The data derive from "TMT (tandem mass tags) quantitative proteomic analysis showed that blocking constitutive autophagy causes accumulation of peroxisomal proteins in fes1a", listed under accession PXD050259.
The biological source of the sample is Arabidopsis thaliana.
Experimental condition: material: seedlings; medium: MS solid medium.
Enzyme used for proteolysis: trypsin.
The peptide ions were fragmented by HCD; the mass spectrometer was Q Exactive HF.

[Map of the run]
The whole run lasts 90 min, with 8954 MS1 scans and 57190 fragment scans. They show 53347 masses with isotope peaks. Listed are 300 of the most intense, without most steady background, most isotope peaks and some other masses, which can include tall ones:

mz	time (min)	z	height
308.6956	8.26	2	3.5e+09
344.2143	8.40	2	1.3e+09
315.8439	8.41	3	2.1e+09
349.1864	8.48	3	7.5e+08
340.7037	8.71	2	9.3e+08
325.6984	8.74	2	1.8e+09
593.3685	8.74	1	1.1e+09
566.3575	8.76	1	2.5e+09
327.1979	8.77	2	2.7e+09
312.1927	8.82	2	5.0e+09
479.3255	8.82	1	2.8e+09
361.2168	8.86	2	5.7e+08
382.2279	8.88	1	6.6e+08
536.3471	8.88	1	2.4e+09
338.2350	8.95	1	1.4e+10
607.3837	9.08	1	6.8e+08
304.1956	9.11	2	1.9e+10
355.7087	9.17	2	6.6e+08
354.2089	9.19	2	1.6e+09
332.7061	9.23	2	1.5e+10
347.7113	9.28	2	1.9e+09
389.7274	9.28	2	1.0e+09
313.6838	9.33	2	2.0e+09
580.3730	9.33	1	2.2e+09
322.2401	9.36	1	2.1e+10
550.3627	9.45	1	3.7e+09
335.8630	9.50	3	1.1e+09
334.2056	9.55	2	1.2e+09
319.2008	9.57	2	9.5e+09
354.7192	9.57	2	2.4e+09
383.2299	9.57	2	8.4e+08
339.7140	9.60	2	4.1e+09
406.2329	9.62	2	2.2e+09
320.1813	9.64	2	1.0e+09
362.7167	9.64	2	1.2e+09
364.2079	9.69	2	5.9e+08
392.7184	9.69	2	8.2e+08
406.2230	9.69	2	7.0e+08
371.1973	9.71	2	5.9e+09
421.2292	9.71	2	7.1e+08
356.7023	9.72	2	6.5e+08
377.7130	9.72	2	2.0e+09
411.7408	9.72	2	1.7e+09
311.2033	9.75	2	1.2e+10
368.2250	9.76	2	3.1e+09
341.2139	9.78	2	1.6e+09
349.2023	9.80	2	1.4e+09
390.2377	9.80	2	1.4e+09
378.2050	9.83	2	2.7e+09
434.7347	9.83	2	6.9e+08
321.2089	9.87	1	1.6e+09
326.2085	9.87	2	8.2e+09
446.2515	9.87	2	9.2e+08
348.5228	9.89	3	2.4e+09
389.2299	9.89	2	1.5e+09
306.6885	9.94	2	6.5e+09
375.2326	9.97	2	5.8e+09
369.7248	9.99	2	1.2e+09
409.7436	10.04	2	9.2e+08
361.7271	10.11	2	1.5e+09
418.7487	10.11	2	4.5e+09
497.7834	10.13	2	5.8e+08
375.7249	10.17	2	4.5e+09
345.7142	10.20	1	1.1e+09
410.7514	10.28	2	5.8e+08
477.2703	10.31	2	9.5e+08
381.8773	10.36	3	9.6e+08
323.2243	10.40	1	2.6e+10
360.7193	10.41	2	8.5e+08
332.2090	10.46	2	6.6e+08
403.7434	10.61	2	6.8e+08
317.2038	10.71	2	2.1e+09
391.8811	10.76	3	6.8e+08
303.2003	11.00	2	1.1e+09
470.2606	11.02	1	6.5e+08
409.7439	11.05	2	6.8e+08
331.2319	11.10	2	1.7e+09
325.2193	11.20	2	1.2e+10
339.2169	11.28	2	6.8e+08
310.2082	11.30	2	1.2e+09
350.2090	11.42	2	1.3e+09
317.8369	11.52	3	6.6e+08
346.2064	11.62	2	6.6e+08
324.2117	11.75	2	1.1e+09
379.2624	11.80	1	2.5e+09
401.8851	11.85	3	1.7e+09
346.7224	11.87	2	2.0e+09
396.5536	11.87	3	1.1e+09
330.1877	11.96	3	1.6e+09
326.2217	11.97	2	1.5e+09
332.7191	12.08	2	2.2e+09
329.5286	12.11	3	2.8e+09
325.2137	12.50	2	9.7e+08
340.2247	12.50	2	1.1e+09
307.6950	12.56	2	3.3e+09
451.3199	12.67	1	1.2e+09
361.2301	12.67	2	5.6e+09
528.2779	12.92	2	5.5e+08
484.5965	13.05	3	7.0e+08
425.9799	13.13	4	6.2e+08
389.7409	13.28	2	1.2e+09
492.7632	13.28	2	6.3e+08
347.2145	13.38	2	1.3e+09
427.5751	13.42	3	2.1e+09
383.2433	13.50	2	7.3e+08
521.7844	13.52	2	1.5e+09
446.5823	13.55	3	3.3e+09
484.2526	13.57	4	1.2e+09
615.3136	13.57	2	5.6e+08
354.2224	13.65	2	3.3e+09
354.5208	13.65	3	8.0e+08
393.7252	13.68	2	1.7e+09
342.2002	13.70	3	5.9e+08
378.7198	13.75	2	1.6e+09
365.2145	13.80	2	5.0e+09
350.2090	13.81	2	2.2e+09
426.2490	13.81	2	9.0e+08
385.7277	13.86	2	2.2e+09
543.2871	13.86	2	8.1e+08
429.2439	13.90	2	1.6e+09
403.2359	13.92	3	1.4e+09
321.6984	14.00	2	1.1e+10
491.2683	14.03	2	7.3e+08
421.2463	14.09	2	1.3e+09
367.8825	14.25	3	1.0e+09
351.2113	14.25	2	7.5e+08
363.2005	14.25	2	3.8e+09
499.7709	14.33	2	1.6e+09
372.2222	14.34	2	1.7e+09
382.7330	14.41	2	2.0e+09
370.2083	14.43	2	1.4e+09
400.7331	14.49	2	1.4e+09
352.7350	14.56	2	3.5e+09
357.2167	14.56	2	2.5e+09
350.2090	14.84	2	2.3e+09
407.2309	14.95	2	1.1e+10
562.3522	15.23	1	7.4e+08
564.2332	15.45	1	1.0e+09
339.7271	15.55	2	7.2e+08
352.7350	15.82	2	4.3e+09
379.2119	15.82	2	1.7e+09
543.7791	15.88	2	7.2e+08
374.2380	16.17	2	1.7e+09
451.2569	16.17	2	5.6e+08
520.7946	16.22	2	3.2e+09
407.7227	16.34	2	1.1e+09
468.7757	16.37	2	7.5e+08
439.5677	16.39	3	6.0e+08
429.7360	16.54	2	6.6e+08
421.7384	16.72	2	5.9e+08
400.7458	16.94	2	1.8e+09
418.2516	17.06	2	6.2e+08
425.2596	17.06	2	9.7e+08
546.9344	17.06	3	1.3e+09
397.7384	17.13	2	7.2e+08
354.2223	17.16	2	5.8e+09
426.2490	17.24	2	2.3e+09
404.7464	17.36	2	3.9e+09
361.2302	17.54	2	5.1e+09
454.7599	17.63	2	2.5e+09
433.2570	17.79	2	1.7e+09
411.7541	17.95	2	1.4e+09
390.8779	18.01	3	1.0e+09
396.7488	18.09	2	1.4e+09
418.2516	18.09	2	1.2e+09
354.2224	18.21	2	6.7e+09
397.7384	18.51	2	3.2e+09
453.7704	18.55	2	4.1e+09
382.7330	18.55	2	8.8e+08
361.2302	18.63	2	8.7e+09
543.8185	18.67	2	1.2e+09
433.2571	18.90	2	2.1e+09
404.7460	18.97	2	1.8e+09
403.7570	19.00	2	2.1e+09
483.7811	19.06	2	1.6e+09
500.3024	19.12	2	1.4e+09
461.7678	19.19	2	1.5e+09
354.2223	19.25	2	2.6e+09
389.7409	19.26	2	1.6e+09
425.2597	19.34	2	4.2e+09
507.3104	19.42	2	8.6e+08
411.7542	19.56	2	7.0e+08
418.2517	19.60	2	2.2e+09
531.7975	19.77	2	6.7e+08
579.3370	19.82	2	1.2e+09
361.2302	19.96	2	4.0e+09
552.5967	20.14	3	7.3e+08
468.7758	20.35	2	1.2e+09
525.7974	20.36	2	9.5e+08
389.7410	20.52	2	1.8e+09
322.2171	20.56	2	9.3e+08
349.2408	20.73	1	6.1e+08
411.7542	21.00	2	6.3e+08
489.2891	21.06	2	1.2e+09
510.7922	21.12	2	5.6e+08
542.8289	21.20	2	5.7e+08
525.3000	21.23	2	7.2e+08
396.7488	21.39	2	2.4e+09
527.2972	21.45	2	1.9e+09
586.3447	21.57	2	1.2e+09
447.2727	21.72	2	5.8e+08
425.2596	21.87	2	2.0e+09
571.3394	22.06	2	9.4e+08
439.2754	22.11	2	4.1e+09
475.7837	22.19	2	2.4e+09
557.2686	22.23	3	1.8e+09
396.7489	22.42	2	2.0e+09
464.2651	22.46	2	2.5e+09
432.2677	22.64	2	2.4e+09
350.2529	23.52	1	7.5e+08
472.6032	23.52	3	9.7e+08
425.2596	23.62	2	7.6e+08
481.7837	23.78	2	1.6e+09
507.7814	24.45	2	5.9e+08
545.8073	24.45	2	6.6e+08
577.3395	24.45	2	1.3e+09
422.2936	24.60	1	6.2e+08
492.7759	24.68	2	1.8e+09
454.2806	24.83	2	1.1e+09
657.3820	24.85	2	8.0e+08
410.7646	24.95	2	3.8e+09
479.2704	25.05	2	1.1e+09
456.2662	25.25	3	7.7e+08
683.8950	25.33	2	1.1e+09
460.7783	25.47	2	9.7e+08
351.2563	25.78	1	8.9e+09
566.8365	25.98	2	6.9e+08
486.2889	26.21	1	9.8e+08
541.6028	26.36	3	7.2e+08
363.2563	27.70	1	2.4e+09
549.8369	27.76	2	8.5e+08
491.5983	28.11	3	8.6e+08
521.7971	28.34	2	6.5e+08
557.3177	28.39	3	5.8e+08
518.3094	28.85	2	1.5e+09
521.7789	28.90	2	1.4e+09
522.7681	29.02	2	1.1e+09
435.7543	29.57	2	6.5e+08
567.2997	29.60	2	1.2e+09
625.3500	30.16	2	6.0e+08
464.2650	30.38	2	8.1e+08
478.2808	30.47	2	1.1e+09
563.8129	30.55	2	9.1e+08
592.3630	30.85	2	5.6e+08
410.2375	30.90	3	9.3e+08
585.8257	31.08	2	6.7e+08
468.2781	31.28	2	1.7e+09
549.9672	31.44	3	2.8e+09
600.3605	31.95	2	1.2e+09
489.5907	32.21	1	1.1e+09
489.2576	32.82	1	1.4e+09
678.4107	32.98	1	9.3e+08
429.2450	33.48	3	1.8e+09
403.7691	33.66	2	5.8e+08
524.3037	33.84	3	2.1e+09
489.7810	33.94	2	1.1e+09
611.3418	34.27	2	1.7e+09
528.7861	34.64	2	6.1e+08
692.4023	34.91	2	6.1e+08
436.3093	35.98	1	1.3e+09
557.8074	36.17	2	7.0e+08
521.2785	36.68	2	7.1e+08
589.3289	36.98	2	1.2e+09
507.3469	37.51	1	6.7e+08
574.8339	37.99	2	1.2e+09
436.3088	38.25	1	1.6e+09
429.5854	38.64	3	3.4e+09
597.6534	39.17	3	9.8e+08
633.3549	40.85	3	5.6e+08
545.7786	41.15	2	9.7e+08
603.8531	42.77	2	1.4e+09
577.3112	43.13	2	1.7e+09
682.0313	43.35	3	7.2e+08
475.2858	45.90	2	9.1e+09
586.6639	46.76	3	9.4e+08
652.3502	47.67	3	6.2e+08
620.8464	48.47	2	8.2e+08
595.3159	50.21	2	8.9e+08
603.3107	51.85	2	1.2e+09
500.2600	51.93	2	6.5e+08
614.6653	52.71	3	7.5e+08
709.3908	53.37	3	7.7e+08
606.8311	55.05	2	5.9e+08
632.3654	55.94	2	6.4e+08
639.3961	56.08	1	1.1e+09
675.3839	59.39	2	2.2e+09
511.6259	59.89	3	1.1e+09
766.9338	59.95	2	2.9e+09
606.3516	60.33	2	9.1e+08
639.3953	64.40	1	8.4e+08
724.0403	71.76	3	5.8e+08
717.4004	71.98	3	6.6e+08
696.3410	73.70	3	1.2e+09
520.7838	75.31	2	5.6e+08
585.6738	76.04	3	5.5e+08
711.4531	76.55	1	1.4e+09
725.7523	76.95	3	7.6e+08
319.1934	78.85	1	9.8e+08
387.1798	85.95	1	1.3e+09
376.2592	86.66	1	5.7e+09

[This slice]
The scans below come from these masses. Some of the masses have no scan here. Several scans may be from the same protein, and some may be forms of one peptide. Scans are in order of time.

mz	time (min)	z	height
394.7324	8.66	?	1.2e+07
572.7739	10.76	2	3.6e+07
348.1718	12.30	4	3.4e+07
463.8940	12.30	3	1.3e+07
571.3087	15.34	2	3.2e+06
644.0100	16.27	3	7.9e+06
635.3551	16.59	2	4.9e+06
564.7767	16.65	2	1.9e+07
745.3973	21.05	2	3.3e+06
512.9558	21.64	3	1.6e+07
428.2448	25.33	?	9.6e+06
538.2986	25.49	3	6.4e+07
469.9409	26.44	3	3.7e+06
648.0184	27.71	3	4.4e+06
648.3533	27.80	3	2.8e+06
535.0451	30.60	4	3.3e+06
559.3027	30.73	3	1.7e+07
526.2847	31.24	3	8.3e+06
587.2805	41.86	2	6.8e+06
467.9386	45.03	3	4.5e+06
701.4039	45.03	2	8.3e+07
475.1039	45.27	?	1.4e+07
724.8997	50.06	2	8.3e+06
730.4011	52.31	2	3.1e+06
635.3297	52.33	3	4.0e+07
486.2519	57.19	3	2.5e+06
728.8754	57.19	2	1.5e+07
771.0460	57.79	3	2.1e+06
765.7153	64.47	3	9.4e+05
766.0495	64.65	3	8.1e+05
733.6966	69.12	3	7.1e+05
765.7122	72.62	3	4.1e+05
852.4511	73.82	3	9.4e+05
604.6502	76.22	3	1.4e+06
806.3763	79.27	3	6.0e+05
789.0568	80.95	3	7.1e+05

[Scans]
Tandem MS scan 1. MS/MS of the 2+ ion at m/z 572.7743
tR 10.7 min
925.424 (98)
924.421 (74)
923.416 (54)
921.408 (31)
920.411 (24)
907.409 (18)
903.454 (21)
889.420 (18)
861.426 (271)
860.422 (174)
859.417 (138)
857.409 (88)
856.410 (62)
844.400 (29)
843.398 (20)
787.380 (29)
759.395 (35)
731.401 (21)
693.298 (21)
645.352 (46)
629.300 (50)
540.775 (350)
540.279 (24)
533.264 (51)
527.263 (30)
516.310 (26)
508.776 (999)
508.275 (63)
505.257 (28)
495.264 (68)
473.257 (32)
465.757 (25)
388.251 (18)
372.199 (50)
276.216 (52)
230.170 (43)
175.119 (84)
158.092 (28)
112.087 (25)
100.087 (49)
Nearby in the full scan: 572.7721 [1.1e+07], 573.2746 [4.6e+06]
Peptide candidates: {"(tmtpro)-M(ox)GAENM(ox)R": "90%"}
Annotation:
* 112.087 = R-17 immonium
* 158.092 = y1-17
* 175.119 = y1
* 372.199 = y3-64
* 516.310 = b3-64
* 540.775 = precursor-64^2
* 629.300 = y6-64
* 645.352 = b4-64
* 693.298 = y6
* 759.395 = b5-64

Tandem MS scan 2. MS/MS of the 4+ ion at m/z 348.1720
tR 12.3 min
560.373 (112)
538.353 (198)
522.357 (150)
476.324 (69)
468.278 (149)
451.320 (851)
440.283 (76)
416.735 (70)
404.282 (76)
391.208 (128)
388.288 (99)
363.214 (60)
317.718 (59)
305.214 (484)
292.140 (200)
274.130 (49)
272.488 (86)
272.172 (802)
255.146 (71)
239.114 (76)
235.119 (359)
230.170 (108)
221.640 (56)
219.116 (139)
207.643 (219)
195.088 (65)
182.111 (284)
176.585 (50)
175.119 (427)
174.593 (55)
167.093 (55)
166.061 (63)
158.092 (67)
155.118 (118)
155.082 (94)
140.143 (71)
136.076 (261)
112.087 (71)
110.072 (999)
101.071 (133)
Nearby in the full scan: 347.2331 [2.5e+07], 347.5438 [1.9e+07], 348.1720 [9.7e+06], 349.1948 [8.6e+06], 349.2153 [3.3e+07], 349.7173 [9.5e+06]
Peptide candidates: {"(tmtpro)-YHTHC(cam)DPR": "90%"}
Annotation:
* 110.072 = H immonium
* 112.087 = R-17 immonium
* 136.076 = Y immonium
* 158.092 = y1-17
* 175.119 = y1
* 255.146 = y2-17
* 272.172 = y2
* 305.214 = intact tag
* 440.283 = a1
* 468.278 = b1

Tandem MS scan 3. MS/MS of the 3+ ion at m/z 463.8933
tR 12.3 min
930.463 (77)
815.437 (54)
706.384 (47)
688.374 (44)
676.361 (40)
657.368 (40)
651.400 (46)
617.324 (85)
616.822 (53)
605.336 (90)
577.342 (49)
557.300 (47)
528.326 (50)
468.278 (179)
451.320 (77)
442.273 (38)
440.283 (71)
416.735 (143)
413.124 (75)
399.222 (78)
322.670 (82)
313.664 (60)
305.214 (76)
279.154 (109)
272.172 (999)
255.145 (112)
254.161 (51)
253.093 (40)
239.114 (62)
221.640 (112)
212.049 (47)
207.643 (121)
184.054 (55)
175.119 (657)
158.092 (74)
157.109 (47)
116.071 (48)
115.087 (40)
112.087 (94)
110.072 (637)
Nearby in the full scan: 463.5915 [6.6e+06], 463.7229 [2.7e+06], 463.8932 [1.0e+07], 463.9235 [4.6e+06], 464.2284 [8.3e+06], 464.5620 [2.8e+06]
The same neutral mass as scan 2, at another charge and at about the same time. Recurring here: scan 2's b1, y1 and y2.
Peptide candidates: {"(tmtpro)-YHTHC(cam)DPR": "99%"}
Annotation:
* 110.072 = H immonium
* 112.087 = R-17 immonium
* 157.109 = y1-18
* 158.092 = y1-17
* 175.119 = y1
* 239.114 = internal HT
* 254.161 = y2-18
* 255.145 = y2-17
* 272.172 = y2
* 305.214 = intact tag
* 413.124 = internal HC(cam)D
* 440.283 = a1
* 468.278 = b1
* 577.342 = a2
* 605.336 = b2
* 688.374 = b3-18
* 706.384 = b3

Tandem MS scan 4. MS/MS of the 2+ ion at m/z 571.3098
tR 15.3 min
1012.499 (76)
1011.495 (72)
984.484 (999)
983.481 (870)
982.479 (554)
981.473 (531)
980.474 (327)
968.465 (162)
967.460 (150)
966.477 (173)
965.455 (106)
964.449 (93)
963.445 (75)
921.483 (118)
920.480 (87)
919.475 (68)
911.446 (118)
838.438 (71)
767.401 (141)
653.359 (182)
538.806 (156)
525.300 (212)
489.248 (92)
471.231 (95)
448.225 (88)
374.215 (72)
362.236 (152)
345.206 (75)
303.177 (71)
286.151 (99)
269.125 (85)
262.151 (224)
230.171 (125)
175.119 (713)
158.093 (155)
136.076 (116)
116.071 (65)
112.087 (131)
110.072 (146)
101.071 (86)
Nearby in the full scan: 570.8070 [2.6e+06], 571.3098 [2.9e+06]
Peptide candidates: {"(tmtpro)-GYQNAQR picked at isotope +1": "99%"}
Annotation:
* 101.071 = Q immonium
* 112.087 = R-17 immonium
* 136.076 = Y immonium
* 158.093 = y1-17
* 175.119 = y1
* 286.151 = y2-17
* 303.177 = y2
* 362.236 = b1
* 374.215 = y3
* 471.231 = y4-17
* 525.300 = b2
* 653.359 = b3
* 767.401 = b4
* 838.438 = b5

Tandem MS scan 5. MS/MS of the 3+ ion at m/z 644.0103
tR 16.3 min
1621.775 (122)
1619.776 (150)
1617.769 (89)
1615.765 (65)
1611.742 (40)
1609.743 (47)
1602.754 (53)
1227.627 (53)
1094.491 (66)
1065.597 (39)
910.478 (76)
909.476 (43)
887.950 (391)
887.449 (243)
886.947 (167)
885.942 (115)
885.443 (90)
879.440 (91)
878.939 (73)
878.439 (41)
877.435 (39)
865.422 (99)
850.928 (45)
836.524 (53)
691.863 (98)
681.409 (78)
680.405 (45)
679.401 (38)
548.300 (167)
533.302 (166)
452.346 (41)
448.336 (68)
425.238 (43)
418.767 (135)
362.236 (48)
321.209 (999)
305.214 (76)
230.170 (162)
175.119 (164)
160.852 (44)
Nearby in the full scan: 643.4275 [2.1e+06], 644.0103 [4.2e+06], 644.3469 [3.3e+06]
Peptide candidates: {"(tmtpro)-GADTTDNDK(tmtpro)QTR": "90%"}
Annotation:
* 175.119 = y1
* 305.214 = intact tag
* 362.236 = b1
* 418.767 = y4^2
* 533.302 = y6^2
* 548.300 = b3
* 691.863 = y9^2
* 836.524 = y4
* 865.422 = b6
* 1065.597 = y6
* 1094.491 = b8

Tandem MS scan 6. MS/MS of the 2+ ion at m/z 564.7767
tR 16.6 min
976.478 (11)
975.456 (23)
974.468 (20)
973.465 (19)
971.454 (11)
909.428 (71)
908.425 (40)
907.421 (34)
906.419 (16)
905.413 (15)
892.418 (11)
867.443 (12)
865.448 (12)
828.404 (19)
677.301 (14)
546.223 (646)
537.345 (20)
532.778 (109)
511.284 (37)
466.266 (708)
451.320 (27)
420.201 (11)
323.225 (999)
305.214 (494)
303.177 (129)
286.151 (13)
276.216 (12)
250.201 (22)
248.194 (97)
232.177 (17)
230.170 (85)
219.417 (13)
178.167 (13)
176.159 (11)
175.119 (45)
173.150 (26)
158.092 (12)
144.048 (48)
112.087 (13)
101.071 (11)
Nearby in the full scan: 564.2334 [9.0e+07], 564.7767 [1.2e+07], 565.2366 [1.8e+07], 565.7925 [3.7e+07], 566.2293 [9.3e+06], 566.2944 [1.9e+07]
Peptide candidates: {"(tmtpro)-M(ox)GAENMR": "90%"}
Annotation:
* 112.087 = R-17 immonium
* 158.092 = y1-17
* 175.119 = y1
* 305.214 = intact tag
* 420.201 = y3
* 532.778 = precursor-64^2
* 677.301 = y6

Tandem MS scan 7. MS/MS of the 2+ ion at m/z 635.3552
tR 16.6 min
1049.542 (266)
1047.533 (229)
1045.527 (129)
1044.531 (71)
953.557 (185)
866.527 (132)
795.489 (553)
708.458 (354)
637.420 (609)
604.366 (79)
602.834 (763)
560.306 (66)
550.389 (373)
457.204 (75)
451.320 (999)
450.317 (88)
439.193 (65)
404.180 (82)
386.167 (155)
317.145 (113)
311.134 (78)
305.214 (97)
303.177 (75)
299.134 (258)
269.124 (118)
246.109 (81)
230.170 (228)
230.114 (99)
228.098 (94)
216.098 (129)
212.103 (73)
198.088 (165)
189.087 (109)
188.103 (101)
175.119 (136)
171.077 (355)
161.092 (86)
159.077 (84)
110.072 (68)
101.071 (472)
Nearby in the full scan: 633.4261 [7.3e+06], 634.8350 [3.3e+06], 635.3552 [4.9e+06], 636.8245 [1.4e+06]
Peptide candidates: {"STQSASASVK(tmtpro)": "99%"}
Annotation:
* 101.071 = Q immonium
* 159.077 = internal SA
* 161.092 = a2
* 171.077 = b2-18
* 188.103 = internal QS-28
* 189.087 = b2
* 198.088 = internal QS-18
* 212.103 = internal TQ-18
* 216.098 = internal QS
* 228.098 = internal SAS-18
* 230.114 = internal TQ
* 246.109 = internal SAS
* 299.134 = b3-18
* 305.214 = intact tag
* 317.145 = b3
* 386.167 = b4-18
* 404.180 = b4
* 451.320 = y1
* 457.204 = b5-18
* 550.389 = y2
* 637.420 = y3
* 708.458 = y4
* 795.489 = y5
* 866.527 = y6
* 953.557 = y7

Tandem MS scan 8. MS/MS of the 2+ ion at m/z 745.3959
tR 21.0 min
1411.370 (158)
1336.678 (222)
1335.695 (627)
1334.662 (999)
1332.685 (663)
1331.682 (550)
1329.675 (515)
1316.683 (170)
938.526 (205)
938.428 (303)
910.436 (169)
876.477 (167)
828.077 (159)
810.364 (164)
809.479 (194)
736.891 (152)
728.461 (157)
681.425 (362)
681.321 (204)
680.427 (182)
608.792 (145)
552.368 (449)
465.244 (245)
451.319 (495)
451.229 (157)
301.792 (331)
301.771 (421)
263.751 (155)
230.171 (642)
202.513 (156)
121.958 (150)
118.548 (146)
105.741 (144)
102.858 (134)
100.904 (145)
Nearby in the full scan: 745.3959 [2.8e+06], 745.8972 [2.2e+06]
Peptide candidates: {"(tmtpro)-C(cam)SEEQTK(tmtpro)": "99%"}
Annotation:
* 451.319 = y1
* 465.244 = b1
* 552.368 = y2
* 680.427 = y3
* 681.321 = b3
* 736.891 = precursor-17^2
* 809.479 = y4
* 810.364 = b4
* 938.428 = b5
* 938.526 = y5

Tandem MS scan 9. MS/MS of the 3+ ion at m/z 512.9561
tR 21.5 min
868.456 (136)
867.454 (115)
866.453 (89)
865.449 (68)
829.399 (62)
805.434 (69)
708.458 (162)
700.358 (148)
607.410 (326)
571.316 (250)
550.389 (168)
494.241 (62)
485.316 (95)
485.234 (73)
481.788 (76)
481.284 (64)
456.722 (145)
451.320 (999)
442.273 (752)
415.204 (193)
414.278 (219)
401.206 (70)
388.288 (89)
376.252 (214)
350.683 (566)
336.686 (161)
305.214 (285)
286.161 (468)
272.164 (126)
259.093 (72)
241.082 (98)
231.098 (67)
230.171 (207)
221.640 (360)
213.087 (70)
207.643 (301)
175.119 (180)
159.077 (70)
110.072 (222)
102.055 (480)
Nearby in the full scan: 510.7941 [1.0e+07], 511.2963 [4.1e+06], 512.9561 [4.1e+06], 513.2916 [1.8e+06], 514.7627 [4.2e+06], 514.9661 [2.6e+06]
Peptide candidates: {"(tmtpro)-HEEETGVK(tmtpro)": "99%"}
Annotation:
* 102.055 = E immonium
* 110.072 = H immonium
* 159.077 = internal TG
* 213.087 = internal ET-18
* 221.640 = b1^2
* 231.098 = internal ET
* 241.082 = internal EE-18
* 259.093 = internal EE
* 286.161 = b2^2
* 305.214 = intact tag
* 350.683 = b3^2
* 414.278 = a1
* 415.204 = b4^2
* 442.273 = b1
* 451.320 = y1
* 456.722 = b5-18^2
* 485.234 = b6-18^2
* 494.241 = b6^2
* 550.389 = y2
* 571.316 = b2
* 607.410 = y3
* 700.358 = b3
* 708.458 = y4
* 829.399 = b4

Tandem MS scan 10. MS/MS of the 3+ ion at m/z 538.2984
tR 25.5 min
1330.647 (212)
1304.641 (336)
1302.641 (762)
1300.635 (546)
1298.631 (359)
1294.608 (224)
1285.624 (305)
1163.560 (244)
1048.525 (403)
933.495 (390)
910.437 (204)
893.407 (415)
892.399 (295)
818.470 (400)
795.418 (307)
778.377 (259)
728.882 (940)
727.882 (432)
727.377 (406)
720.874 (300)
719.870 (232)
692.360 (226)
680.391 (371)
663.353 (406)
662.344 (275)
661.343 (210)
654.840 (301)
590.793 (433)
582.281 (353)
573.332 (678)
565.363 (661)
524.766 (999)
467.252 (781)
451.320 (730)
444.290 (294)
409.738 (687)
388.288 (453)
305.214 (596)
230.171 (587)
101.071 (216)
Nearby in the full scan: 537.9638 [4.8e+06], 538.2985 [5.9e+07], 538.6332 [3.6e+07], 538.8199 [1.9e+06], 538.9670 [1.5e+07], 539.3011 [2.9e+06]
Peptide candidates: {"(tmtpro)-REIDDDNK(tmtpro)": "99%"}
Annotation:
* 305.214 = intact tag
* 409.738 = b4^2
* 451.320 = y1
* 467.252 = b5^2
* 524.766 = b6^2
* 565.363 = y2
* 573.332 = b2-17
* 680.391 = y3
* 795.418 = y4
* 818.470 = b4
* 910.437 = y5
* 933.495 = b5
* 1048.525 = b6

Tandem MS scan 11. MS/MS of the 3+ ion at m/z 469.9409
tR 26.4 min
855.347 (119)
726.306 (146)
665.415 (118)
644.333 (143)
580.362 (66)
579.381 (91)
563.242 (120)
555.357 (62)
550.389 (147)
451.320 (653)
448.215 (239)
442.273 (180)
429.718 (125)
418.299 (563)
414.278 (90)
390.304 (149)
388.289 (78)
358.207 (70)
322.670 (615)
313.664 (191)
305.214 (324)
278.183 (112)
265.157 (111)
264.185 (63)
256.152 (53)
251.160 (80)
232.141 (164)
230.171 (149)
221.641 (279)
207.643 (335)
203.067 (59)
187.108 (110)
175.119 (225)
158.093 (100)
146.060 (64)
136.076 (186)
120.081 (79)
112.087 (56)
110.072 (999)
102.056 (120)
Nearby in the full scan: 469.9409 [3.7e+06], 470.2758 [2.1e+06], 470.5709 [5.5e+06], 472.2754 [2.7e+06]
Peptide candidates: {"(tmtpro)-HSDVDVK(tmtpro)": "99%"}
Annotation:
* 110.072 = H immonium
* 203.067 = internal SD
* 221.641 = b1^2
* 256.152 = b2-18^2
* 265.157 = b2^2
* 305.214 = intact tag
* 313.664 = b3-18^2
* 322.670 = b3^2
* 414.278 = a1
* 429.718 = b5^2
* 442.273 = b1
* 451.320 = y1
* 550.389 = y2
* 644.333 = b3
* 665.415 = y3

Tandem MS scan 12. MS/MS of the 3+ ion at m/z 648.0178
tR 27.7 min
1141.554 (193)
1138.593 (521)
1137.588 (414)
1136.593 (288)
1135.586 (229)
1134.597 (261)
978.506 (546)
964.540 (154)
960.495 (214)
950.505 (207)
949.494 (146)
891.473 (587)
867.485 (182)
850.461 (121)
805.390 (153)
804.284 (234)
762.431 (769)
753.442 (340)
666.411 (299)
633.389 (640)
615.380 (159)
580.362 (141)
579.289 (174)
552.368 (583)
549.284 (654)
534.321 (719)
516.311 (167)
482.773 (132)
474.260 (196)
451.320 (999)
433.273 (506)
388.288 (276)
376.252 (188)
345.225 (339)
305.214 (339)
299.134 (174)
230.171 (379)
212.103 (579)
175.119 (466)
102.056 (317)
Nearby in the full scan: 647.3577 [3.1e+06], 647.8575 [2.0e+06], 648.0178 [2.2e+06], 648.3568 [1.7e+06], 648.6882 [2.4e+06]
Peptide candidates: {"(tmtpro)-QTVEESPNSNTK(tmtpro)": "99%"}
Annotation:
* 102.056 = E immonium
* 212.103 = internal PN
* 299.134 = internal SPN
* 305.214 = intact tag
* 433.273 = b1
* 451.320 = y1
* 474.260 = y6-17^2
* 482.773 = y6^2
* 516.311 = b2-18
* 534.321 = b2
* 552.368 = y2
* 615.380 = b3-18
* 633.389 = b3
* 666.411 = y3
* 753.442 = y4
* 762.431 = b4
* 850.461 = y5-17
* 867.485 = y5
* 891.473 = b5
* 950.505 = a6
* 960.495 = b6-18
* 964.540 = y6
* 978.506 = b6

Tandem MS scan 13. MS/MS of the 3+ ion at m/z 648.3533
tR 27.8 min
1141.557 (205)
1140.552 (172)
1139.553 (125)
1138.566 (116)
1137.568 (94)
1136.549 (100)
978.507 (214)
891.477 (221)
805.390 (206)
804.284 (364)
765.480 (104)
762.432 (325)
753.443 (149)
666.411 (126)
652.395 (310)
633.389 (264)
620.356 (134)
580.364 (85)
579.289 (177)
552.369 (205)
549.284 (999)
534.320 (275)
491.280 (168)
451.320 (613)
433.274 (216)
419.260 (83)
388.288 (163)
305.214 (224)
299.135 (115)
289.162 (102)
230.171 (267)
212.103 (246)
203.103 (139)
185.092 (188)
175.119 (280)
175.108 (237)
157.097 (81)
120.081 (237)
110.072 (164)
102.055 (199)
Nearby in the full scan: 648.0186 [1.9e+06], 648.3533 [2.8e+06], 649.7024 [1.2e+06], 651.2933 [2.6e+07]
Peptide candidates: {"(tmtpro)-QTVEESPNSNTK(tmtpro) picked at isotope +1": "98%"}
Annotation:
* 102.055 = E immonium
* 299.135 = internal SPN
* 305.214 = intact tag
* 433.274 = b1
* 451.320 = y1
* 534.320 = b2
* 552.369 = y2
* 633.389 = b3
* 666.411 = y3
* 753.443 = y4
* 762.432 = b4
* 891.477 = b5
* 978.507 = b6

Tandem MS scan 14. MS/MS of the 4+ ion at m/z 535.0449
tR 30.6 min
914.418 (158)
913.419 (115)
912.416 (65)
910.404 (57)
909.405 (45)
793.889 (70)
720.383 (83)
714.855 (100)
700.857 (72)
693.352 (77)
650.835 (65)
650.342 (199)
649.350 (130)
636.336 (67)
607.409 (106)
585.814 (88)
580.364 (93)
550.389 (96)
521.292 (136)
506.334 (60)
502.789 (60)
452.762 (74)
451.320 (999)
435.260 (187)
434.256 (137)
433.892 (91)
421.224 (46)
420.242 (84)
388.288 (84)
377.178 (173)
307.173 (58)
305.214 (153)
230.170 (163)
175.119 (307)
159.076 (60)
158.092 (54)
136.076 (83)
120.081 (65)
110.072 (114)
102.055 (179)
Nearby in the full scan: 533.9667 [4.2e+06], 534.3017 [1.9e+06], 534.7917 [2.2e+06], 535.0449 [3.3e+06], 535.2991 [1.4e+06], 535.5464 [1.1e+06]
Peptide candidates: {"(tmtpro)-ENSLRHEEETGVK(tmtpro) picked at isotope +1": "99%"}
Annotation:
* 102.055 = E immonium
* 110.072 = H immonium
* 159.076 = internal TG
* 305.214 = intact tag
* 433.892 = b8^3
* 434.256 = b1
* 451.320 = y1
* 452.762 = b5^2
* 521.292 = b6^2
* 550.389 = y2
* 585.814 = b7^2
* 607.409 = y3
* 714.855 = b9^2
* 793.889 = b11^2

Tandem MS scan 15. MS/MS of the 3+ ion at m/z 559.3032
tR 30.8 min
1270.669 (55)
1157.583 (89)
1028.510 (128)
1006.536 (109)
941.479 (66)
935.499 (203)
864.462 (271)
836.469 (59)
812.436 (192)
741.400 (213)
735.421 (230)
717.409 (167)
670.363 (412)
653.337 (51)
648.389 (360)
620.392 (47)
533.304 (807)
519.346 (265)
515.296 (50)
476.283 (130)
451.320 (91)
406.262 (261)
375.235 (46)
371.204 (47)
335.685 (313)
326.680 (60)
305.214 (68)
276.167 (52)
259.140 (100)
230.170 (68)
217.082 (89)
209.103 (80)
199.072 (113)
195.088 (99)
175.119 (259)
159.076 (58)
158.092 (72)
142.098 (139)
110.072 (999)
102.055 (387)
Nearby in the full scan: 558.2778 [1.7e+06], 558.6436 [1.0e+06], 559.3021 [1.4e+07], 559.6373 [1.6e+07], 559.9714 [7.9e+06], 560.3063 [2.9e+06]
Peptide candidates: {"(tmtpro)-TLESEAAHGTVTR": "99%"}
Annotation:
* 102.055 = E immonium
* 110.072 = H immonium
* 158.092 = y1-17
* 159.076 = internal GT
* 175.119 = y1
* 195.088 = internal HG
* 199.072 = internal ES-18
* 209.103 = internal AH
* 217.082 = internal ES
* 259.140 = y2-17
* 276.167 = y2
* 305.214 = intact tag
* 326.680 = y6-18^2
* 335.685 = y6^2
* 371.204 = y7^2
* 375.235 = y3
* 406.262 = b1
* 476.283 = y4
* 515.296 = y5-18
* 519.346 = b2
* 533.304 = y5
* 620.392 = a3
* 648.389 = b3
* 653.337 = y6-17
* 670.363 = y6
* 717.409 = b4-18
* 735.421 = b4
* 741.400 = y7
* 812.436 = y8
* 836.469 = a5
* 864.462 = b5
* 935.499 = b6
* 941.479 = y9
* 1006.536 = b7
* 1028.510 = y10

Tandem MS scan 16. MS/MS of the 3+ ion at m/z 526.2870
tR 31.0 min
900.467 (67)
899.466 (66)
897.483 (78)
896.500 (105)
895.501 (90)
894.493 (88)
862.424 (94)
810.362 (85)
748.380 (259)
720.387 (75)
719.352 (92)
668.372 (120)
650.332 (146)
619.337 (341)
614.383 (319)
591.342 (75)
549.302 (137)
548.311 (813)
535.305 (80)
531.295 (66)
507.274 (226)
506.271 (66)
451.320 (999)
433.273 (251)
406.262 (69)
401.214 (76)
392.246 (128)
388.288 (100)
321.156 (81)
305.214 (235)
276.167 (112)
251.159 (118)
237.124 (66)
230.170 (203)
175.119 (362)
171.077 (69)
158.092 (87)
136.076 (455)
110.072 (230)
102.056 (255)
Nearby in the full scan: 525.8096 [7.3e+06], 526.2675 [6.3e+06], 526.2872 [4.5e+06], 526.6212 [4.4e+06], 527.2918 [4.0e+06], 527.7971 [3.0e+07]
Peptide candidates: {"(tmtpro)-QDAENTYK(tmtpro)": "99%"}
Annotation:
* 102.056 = E immonium
* 136.076 = Y immonium
* 305.214 = intact tag
* 433.273 = b1
* 451.320 = y1
* 506.271 = y6-18^2
* 591.342 = a3
* 614.383 = y2
* 619.337 = b3
* 720.387 = a4
* 748.380 = b4
* 862.424 = b5

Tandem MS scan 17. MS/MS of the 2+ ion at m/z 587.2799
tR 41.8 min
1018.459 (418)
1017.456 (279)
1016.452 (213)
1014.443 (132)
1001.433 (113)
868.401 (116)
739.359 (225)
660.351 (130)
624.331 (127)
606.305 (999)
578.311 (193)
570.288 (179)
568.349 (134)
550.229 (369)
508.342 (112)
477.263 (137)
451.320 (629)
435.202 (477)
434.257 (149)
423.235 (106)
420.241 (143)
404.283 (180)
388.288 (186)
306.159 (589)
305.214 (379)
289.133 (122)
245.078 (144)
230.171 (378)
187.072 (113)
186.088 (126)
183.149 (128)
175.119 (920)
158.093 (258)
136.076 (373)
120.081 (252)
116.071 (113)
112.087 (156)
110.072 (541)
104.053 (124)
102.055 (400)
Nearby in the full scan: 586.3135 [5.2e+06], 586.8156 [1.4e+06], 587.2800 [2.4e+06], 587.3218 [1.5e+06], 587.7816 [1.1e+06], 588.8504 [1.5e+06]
Peptide candidates: {"(tmtpro)-GFDDEMR": "95%"}
Annotation:
* 102.055 = E immonium
* 104.053 = M immonium
* 112.087 = R-17 immonium
* 120.081 = F immonium
* 158.093 = y1-17
* 175.119 = y1
* 289.133 = y2-17
* 305.214 = intact tag
* 306.159 = y2
* 435.202 = y3
* 550.229 = y4
* 624.331 = b3
* 739.359 = b4
* 868.401 = b5

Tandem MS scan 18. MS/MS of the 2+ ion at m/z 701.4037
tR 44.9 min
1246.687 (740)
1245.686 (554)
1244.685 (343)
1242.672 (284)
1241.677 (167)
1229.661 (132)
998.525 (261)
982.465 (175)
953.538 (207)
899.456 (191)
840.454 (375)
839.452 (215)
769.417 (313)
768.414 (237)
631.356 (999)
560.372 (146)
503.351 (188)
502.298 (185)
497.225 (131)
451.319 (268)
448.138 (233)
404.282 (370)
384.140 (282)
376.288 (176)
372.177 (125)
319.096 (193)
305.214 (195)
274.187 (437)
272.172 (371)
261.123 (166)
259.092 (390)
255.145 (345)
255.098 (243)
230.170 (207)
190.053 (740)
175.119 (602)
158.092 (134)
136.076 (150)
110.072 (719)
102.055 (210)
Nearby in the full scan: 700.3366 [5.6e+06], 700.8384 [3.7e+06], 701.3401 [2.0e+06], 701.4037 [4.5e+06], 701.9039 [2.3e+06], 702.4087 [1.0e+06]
Peptide candidates: {"(tmtpro)-VVGPNEVEVR": "99%"}
Annotation:
* 102.055 = E immonium
* 158.092 = y1-17
* 175.119 = y1
* 274.187 = y2
* 305.214 = intact tag
* 376.288 = a1
* 404.282 = b1
* 502.298 = y4
* 503.351 = b2
* 560.372 = b3
* 899.456 = y8
* 998.525 = y9

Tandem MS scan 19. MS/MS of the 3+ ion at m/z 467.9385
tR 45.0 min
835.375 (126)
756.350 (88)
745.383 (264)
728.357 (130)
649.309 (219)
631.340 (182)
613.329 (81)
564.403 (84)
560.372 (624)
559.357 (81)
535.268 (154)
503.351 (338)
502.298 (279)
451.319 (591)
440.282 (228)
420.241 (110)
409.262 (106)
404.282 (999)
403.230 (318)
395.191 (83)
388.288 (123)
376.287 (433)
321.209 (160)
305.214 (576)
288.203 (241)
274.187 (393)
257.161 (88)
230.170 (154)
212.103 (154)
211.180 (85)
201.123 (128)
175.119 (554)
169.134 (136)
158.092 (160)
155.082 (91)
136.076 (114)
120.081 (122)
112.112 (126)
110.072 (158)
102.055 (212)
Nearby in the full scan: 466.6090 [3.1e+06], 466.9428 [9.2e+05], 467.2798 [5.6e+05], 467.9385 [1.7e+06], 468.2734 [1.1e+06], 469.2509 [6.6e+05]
The same neutral mass as scan 18, in a different charge state and at about the same time. Shared peaks include scan 18's b1, b2, b3, y1, y2 and y4.
Peptide candidates: {"(tmtpro)-VVGPNEVEVR": "99%"}
Annotation:
* 102.055 = E immonium
* 155.082 = internal GP
* 158.092 = y1-17
* 175.119 = y1
* 212.103 = internal PN
* 257.161 = y2-17
* 274.187 = y2
* 305.214 = intact tag
* 376.287 = a1
* 403.230 = y3
* 404.282 = b1
* 502.298 = y4
* 503.351 = b2
* 560.372 = b3
* 613.329 = y5-18
* 631.340 = y5
* 728.357 = y6-17
* 745.383 = y6

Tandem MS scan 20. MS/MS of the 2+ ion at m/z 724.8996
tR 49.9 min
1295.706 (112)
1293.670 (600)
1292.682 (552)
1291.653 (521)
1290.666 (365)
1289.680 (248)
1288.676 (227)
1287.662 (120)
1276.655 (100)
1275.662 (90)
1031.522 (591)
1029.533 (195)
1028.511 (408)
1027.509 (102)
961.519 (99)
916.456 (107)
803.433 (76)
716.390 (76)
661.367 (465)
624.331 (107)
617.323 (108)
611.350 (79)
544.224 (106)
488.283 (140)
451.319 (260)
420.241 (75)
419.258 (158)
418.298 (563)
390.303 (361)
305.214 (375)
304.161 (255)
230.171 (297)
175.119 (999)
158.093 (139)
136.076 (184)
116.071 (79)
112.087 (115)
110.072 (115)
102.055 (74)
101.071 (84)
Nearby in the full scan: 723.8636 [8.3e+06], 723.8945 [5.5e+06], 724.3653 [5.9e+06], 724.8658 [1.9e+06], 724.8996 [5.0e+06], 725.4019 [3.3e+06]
Peptide candidates: {"(tmtpro)-IPSTEEIAER": "99%"}
Annotation:
* 102.055 = E immonium
* 112.087 = R-17 immonium
* 158.093 = y1-17
* 175.119 = y1
* 304.161 = y2
* 305.214 = intact tag
* 390.303 = a1
* 418.298 = b1
* 488.283 = y4
* 544.224 = internal PSTEE
* 617.323 = y5
* 716.390 = precursor-17^2
* 961.519 = b6

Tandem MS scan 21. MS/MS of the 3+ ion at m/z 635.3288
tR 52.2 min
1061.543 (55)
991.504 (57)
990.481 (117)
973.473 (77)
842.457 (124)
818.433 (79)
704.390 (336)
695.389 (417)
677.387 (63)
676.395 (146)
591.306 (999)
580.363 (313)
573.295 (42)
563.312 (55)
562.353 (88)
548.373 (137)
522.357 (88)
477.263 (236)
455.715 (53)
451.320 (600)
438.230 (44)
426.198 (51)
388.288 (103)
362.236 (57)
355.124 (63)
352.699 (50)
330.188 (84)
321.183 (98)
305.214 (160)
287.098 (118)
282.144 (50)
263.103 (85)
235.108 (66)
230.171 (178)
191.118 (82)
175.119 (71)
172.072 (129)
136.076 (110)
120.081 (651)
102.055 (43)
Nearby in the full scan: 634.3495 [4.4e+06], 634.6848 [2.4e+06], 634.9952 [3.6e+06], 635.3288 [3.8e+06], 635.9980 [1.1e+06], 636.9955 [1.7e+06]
Peptide candidates: {"(tmtpro)-GDNINGDAFDEK(tmtpro) picked at isotope +1": "99%"}
Annotation:
* 102.055 = E immonium
* 120.081 = F immonium
* 172.072 = internal NG
* 235.108 = internal FD-28
* 263.103 = internal FD
* 287.098 = internal NGD
* 305.214 = intact tag
* 362.236 = b1
* 438.230 = y9^3
* 451.320 = y1
* 477.263 = b2
* 562.353 = y2-18
* 563.312 = a3
* 573.295 = b3-18
* 580.363 = y2
* 591.306 = b3
* 676.395 = a4
* 695.389 = y3
* 704.390 = b4
* 818.433 = b5
* 842.457 = y4
* 990.481 = b7

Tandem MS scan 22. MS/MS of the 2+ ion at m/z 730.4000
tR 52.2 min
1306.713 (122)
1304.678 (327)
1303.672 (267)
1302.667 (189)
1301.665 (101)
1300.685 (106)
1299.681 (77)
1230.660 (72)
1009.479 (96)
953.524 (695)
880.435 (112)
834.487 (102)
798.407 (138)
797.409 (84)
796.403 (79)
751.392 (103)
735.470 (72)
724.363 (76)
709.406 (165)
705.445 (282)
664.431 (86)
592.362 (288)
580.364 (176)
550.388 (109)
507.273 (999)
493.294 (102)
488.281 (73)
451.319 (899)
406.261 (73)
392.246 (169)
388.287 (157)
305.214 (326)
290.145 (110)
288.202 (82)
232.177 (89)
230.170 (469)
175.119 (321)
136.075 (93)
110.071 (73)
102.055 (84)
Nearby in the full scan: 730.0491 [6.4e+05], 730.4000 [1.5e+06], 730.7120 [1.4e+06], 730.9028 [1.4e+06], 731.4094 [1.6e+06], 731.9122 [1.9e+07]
Peptide candidates: {"(tmtpro)-SDPFEEK(tmtpro)": "99%"}
Annotation:
* 102.055 = E immonium
* 305.214 = intact tag
* 392.246 = b1
* 451.319 = y1
* 507.273 = b2
* 580.364 = y2
* 709.406 = y3
* 751.392 = b4
* 880.435 = b5
* 953.524 = y5
* 1009.479 = b6
Probable co-eluting peptide: (tmtpro)-TSVLEGDDM(ox)ADANVK(tmtpro) (3+), giving b2 493.294, y2 550.388, b3 592.362, y3 664.431, b4 705.445, y4 735.470, b5 834.487

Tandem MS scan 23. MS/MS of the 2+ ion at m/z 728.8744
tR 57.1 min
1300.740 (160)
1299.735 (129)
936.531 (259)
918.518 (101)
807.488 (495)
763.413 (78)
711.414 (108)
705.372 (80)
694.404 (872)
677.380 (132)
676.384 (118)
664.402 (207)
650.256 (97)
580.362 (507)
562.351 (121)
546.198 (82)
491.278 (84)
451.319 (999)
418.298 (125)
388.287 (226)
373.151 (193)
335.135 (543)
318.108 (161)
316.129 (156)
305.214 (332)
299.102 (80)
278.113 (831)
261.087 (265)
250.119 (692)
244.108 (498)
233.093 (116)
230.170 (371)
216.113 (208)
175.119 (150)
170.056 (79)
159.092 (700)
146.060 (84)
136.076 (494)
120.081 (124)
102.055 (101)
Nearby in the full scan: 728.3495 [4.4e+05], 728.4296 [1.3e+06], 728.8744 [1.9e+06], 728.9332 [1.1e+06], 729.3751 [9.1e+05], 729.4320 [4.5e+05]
Peptide candidates: {"NYGWEINEK(tmtpro)": "99%"}
Annotation:
* 102.055 = E immonium
* 136.076 = Y immonium
* 159.092 = W immonium
* 216.113 = internal GW-28
* 244.108 = internal GW
* 250.119 = a2
* 261.087 = b2-17
* 278.113 = b2
* 305.214 = intact tag
* 316.129 = internal WE
* 318.108 = b3-17
* 335.135 = b3
* 373.151 = internal GWE
* 451.319 = y1
* 562.351 = y2-18
* 580.362 = y2
* 650.256 = b5
* 677.380 = y3-17
* 694.404 = y3
* 807.488 = y4
* 918.518 = y5-18
* 936.531 = y5

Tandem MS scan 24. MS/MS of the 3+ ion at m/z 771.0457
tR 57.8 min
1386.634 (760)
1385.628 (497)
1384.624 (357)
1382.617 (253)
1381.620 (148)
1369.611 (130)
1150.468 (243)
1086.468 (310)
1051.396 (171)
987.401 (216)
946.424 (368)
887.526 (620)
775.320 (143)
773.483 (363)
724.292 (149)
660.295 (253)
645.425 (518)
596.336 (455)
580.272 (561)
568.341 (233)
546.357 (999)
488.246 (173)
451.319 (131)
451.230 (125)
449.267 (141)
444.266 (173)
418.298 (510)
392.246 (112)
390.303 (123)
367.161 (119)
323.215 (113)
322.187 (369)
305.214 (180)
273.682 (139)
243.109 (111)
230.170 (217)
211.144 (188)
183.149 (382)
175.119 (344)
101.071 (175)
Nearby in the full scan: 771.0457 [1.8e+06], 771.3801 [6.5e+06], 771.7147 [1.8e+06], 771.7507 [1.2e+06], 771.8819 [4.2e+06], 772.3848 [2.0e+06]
Peptide candidates: {"(tmtpro)-IQVQNPIVEM(ox)DGDEM(ox)TR": "90%"}
Annotation:
* 101.071 = Q immonium
* 175.119 = y1
* 305.214 = intact tag
* 390.303 = a1
* 418.298 = b1
* 488.246 = y4-64
* 546.357 = b2
* 645.425 = b3
* 660.295 = y6-64
* 724.292 = y6
* 773.483 = b4
* 775.320 = y7-64
* 887.526 = b5
* 1051.396 = y9-64
* 1150.468 = y10-64
Probable co-eluting peptide: (tmtpro)-SGFPGPDEEFR (2+), giving y2 322.187, b2 449.267, y3 451.230, y4 580.272, b3 596.336, y8 946.424

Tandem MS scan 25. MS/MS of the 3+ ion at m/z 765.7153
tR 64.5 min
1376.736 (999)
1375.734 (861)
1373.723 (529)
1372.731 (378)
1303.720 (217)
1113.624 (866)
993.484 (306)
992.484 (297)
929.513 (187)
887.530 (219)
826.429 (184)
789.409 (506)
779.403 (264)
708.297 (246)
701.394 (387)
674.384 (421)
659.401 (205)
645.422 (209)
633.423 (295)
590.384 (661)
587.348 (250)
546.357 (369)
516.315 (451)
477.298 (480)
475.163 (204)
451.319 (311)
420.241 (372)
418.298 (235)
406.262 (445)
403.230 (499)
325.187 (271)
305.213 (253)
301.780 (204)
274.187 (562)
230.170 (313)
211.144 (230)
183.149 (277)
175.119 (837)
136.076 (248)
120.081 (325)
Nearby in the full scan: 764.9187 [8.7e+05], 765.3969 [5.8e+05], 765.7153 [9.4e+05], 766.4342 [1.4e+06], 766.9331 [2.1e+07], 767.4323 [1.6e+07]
Compared with scan 24, the neutral mass is about 15.99 Da lighter. Recurring here: that scan's b1, b2, b3, b5 and y1. Shifted by that mass: scan 24's y6 to 708.297.
Peptide candidates: {"(tmtpro)-IQVQNPIVEM(ox)DGDEMTR": "90%"}
Annotation:
* 175.119 = y1
* 305.213 = intact tag
* 418.298 = b1
* 546.357 = b2
* 645.422 = b3
* 708.297 = y6
* 887.530 = b5

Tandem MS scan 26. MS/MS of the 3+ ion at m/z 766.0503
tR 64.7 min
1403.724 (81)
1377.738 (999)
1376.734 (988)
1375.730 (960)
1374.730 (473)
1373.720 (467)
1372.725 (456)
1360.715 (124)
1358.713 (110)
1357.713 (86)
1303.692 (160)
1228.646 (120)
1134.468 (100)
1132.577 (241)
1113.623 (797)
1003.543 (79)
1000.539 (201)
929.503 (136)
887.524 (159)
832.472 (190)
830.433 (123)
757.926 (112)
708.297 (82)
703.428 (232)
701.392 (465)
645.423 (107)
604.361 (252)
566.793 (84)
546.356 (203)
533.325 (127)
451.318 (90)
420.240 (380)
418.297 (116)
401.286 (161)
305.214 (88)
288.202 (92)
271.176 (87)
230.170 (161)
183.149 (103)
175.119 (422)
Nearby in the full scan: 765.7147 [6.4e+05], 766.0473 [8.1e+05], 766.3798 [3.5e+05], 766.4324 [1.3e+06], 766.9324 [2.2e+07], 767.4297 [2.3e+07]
Peptide candidates: {"(tmtpro)-IQVQNPIVEM(ox)DGDEMTR picked at isotope +1": "65%", "anything else": "35%"}
Annotation:
* 175.119 = y1
* 305.214 = intact tag
* 418.297 = b1
* 546.356 = b2
* 645.423 = b3
* 708.297 = y6
* 887.524 = b5
* 1134.468 = y10-64

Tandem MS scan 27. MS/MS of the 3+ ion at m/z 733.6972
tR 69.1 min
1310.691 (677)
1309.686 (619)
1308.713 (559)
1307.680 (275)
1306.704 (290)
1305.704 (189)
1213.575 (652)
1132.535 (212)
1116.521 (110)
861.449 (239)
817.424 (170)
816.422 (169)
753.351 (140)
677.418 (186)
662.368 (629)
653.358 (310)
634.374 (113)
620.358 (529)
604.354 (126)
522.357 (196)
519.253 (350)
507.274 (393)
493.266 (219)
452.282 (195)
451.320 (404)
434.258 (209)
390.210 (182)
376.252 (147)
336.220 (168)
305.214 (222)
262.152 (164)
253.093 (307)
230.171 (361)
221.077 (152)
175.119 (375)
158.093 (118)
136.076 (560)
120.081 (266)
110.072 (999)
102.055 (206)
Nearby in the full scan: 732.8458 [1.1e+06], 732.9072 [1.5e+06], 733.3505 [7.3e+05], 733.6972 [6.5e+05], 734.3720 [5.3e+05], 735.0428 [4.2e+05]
Peptide candidates: {"(tmtpro)-SDLLHDPSFEFTNESR picked at isotope +1": "85%", "anything else": "15%"}
Annotation:
* 102.055 = E immonium
* 110.072 = H immonium
* 120.081 = F immonium
* 158.093 = y1-17
* 175.119 = y1
* 262.152 = y2
* 305.214 = intact tag
* 493.266 = b6^2
* 507.274 = b2
* 620.358 = b3
* 753.351 = y6

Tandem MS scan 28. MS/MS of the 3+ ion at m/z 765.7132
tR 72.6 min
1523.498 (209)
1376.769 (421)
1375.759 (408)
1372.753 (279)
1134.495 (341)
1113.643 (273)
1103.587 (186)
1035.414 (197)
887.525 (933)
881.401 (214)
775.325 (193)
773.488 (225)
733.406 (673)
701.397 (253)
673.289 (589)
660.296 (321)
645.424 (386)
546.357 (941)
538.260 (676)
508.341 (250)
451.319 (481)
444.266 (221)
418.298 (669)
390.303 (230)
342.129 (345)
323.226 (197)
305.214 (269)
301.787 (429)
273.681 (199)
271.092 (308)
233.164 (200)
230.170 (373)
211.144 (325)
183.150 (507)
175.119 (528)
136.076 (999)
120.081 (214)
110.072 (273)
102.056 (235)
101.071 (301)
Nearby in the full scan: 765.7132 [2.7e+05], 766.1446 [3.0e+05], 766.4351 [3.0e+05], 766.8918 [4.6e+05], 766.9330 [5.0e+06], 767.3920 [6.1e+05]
Same precursor as scan 25, but 8 min later. The peaks in common include scan 25's b1, b2, b3, b5 and y1.
Peptide candidates: {"(tmtpro)-IQVQNPIVEM(ox)DGDEMTR": "70%", "(tmtpro)-IQVQNPIVEMDGDEM(ox)TR": "20%"}
Localization is not certain.
Annotation, taking the likeliest candidate:
* 101.071 = Q immonium
* 102.056 = E immonium
* 175.119 = y1
* 305.214 = intact tag
* 390.303 = a1
* 418.298 = b1
* 546.357 = b2
* 645.424 = b3
* 773.488 = b4
* 887.525 = b5

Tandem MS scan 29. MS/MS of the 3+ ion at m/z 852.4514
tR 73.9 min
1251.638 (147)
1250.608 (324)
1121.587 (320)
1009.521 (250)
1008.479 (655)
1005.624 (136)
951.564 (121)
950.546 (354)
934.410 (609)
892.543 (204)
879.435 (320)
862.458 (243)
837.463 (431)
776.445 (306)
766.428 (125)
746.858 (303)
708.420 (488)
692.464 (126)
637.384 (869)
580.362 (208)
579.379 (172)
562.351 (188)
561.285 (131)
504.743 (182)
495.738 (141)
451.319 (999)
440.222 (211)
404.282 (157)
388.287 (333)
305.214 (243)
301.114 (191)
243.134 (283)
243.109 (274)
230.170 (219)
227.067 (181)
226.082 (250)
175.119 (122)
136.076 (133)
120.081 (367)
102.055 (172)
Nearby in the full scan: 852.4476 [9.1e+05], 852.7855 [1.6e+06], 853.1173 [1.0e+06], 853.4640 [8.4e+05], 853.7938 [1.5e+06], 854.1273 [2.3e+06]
Peptide candidates: {"(ac)-SDSDK(tmtpro)ELENQIIEAGEK(tmtpro)": "99%"}
Annotation:
* 102.055 = a1
* 227.067 = b2-18
* 243.109 = internal NQ
* 243.134 = internal EL
* 305.214 = intact tag
* 440.222 = b5^2
* 451.319 = y1
* 495.738 = b6-18^2
* 504.743 = b6^2
* 561.285 = b7^2
* 562.351 = y2-18
* 580.362 = y2
* 637.384 = y3
* 708.420 = y4
* 746.858 = b10^2
* 837.463 = y5
* 879.435 = b5
* 950.546 = y6
* 1008.479 = b6
* 1250.608 = b8

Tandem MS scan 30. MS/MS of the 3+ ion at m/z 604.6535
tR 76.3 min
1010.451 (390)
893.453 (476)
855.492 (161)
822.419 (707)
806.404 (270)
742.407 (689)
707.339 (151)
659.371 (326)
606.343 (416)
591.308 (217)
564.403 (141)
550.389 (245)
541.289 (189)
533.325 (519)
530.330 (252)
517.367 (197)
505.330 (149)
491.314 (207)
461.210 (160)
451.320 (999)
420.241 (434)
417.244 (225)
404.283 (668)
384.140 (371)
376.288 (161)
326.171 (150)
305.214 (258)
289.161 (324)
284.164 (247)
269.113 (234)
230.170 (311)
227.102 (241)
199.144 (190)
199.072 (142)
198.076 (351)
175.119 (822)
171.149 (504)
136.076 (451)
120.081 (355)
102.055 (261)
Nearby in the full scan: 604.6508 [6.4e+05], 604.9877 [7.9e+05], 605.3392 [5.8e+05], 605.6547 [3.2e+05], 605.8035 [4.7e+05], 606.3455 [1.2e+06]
Peptide candidates: {"(tmtpro)-VSDTDAIM(ox)ELIER": "99%"}
Annotation:
* 102.055 = E immonium
* 175.119 = y1
* 305.214 = intact tag
* 376.288 = a1
* 404.283 = b1
* 417.244 = y3
* 461.210 = internal AIM(ox)E
* 491.314 = b2
* 530.330 = y4
* 606.343 = b3
* 659.371 = y5
* 742.407 = y6-64
* 806.404 = y6
* 822.419 = b5
* 855.492 = y7-64
* 893.453 = b6

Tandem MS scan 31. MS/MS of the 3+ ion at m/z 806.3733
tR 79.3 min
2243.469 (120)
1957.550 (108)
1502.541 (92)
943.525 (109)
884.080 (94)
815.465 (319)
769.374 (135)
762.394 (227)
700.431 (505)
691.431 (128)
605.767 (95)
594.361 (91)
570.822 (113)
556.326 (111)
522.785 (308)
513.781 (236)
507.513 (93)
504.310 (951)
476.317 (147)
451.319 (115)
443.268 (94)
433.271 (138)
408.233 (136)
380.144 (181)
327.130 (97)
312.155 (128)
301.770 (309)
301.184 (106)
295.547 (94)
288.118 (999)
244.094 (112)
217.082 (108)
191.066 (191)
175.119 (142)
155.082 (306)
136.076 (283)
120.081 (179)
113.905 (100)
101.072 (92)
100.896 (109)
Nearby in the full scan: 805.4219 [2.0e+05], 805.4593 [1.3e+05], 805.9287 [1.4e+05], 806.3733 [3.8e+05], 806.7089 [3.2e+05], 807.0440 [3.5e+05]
Peptide candidates: {"(tmtpro)-AGAPVDQTIDAFSEYMEPGD": "90%"}
Annotation:
* 101.072 = Q immonium
* 120.081 = F immonium
* 136.076 = Y immonium
* 155.082 = internal PG
* 191.066 = y2
* 217.082 = internal SE
* 244.094 = internal DQ
* 288.118 = y3
* 312.155 = internal PVD
* 380.144 = internal SEY
* 433.271 = b2
* 476.317 = a3
* 504.310 = b3
* 700.431 = b5
* 815.465 = b6
* 943.525 = b7

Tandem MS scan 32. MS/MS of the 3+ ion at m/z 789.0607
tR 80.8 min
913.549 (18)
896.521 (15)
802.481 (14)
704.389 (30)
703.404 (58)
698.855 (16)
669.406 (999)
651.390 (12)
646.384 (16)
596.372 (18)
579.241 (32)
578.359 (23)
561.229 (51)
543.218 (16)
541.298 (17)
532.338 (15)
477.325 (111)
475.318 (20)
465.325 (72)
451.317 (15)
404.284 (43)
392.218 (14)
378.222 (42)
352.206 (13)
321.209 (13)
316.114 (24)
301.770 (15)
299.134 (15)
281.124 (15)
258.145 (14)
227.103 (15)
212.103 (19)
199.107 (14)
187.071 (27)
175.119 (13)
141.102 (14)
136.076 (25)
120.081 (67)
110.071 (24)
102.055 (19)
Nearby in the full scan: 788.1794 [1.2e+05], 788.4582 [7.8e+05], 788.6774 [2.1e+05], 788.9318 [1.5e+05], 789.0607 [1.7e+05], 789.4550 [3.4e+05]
Peptide candidates: not identified

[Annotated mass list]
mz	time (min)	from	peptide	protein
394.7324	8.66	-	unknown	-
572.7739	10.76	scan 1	(tmtpro)-M(ox)GAENM(ox)R	DHS2 (or a close relative)
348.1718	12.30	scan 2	(tmtpro)-YHTHC(cam)DPR	DHS2 (or a close relative)
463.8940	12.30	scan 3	(tmtpro)-YHTHC(cam)DPR	DHS2 (or a close relative)
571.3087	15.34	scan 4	(tmtpro)-GYQNAQR picked at isotope +1	KIN13B
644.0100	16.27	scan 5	(tmtpro)-GADTTDNDK(tmtpro)QTR	KIN13B
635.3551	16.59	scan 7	STQSASASVK(tmtpro)	DHS2
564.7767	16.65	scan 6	(tmtpro)-M(ox)GAENMR	DHS2 (or a close relative)
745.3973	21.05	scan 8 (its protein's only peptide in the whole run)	(tmtpro)-C(cam)SEEQTK(tmtpro)	FPS1 (or a close relative) (rests on one peptide)
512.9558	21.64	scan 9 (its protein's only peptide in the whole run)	(tmtpro)-HEEETGVK(tmtpro)	hypothetical protein (A0A384LIF6) (rests on one peptide)
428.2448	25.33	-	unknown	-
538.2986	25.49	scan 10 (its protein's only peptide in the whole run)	(tmtpro)-REIDDDNK(tmtpro)	Major latex protein, putative (Q8L942) (rests on one peptide)
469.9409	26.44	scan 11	(tmtpro)-HSDVDVK(tmtpro)	PDS5C
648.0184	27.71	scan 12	(tmtpro)-QTVEESPNSNTK(tmtpro)	PDS5C
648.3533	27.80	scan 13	(tmtpro)-QTVEESPNSNTK(tmtpro) picked at isotope +1	PDS5C
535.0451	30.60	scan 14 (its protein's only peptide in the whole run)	(tmtpro)-ENSLRHEEETGVK(tmtpro) picked at isotope +1	hypothetical protein (A0A384LIF6) (rests on one peptide)
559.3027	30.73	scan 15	(tmtpro)-TLESEAAHGTVTR	At5g14590
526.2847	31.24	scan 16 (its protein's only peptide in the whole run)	(tmtpro)-QDAENTYK(tmtpro)	TOM20-3 (rests on one peptide)
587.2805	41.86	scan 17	(tmtpro)-GFDDEMR	At3g24170
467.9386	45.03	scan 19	(tmtpro)-VVGPNEVEVR	At3g24170
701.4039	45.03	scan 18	(tmtpro)-VVGPNEVEVR	At3g24170
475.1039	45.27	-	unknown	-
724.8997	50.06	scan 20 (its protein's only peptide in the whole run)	(tmtpro)-IPSTEEIAER	MS3 (rests on one peptide)
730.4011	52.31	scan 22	(tmtpro)-SDPFEEK(tmtpro)	DHS2
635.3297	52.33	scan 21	(tmtpro)-GDNINGDAFDEK(tmtpro) picked at isotope +1	DHS2
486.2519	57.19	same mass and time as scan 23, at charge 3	NYGWEINEK(tmtpro)	At3g24170
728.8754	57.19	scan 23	NYGWEINEK(tmtpro)	At3g24170
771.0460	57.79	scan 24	(tmtpro)-IQVQNPIVEM(ox)DGDEM(ox)TR	At5g14590
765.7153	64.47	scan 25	(tmtpro)-IQVQNPIVEM(ox)DGDEMTR	At5g14590
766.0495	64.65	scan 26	(tmtpro)-IQVQNPIVEM(ox)DGDEMTR picked at isotope +1 (uncertain)	At5g14590, if the peptide is right
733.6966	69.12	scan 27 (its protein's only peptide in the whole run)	(tmtpro)-SDLLHDPSFEFTNESR picked at isotope +1	FPS1 (rests on one peptide)
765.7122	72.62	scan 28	(tmtpro)-IQVQNPIVEM(ox)DGDEMTR (site uncertain)	At5g14590
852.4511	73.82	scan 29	(ac)-SDSDK(tmtpro)ELENQIIEAGEK(tmtpro)	PDS5C
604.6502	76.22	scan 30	(tmtpro)-VSDTDAIM(ox)ELIER	KIN13B
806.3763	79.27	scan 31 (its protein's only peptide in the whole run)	(tmtpro)-AGAPVDQTIDAFSEYMEPGD	PGD1 (rests on one peptide)
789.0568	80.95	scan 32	unknown	-

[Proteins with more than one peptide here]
- Scans 1, 2, 3, 6, 7, 21 and 22: 5 peptides of Phospho-2-dehydro-3-deoxyheptonate aldolase 2, chloroplastic (DHS2, Q00218). These scans cover residues 42-51, 165-171, 181-192, 369-375 and 467-474 of its 507 residues. 2 of the peptides could also come from a close relative.
- Scans 4, 5 and 30: 3 peptides of Kinesin-like protein KIN-13B (KIN13B, Q940Y8). These scans cover residues 64-70, 336-348 and 404-415 of its 684 residues.
- Scans 8 and 27: 2 peptides of Farnesyl pyrophosphate synthase 1, mitochondrial (FPS1, Q09152). These scans cover residues 59-74 and 309-315 of its 384 residues. 1 of the peptides could also come from a close relative.
- Scans 9 and 14: 2 peptides of hypothetical protein (At4g39150, A0A384LIF6). These scans cover residues 322-334 of its 345 residues.
- Scans 11, 12, 13 and 29: 3 peptides of Sister chromatid cohesion protein PDS5 homolog C (PDS5C, Q8GUP3). These scans cover residues 2-18, 70-76 and 582-593 of its 873 residues.
- Scans 15, 24, 25 and 28: 2 peptides of Isocitrate dehydrogenase [NADP], chloroplastic/mitochondrial (At5g14590, Q8LPJ5). These scans cover residues 76-92 and 373-385 of its 485 residues. Scan 26 may belong here too.
- Scans 17, 18, 19 and 23: 3 peptides of Glutathione reductase, cytosolic (At3g24170, P48641). These scans cover residues 99-107, 148-157 and 241-247 of its 499 residues.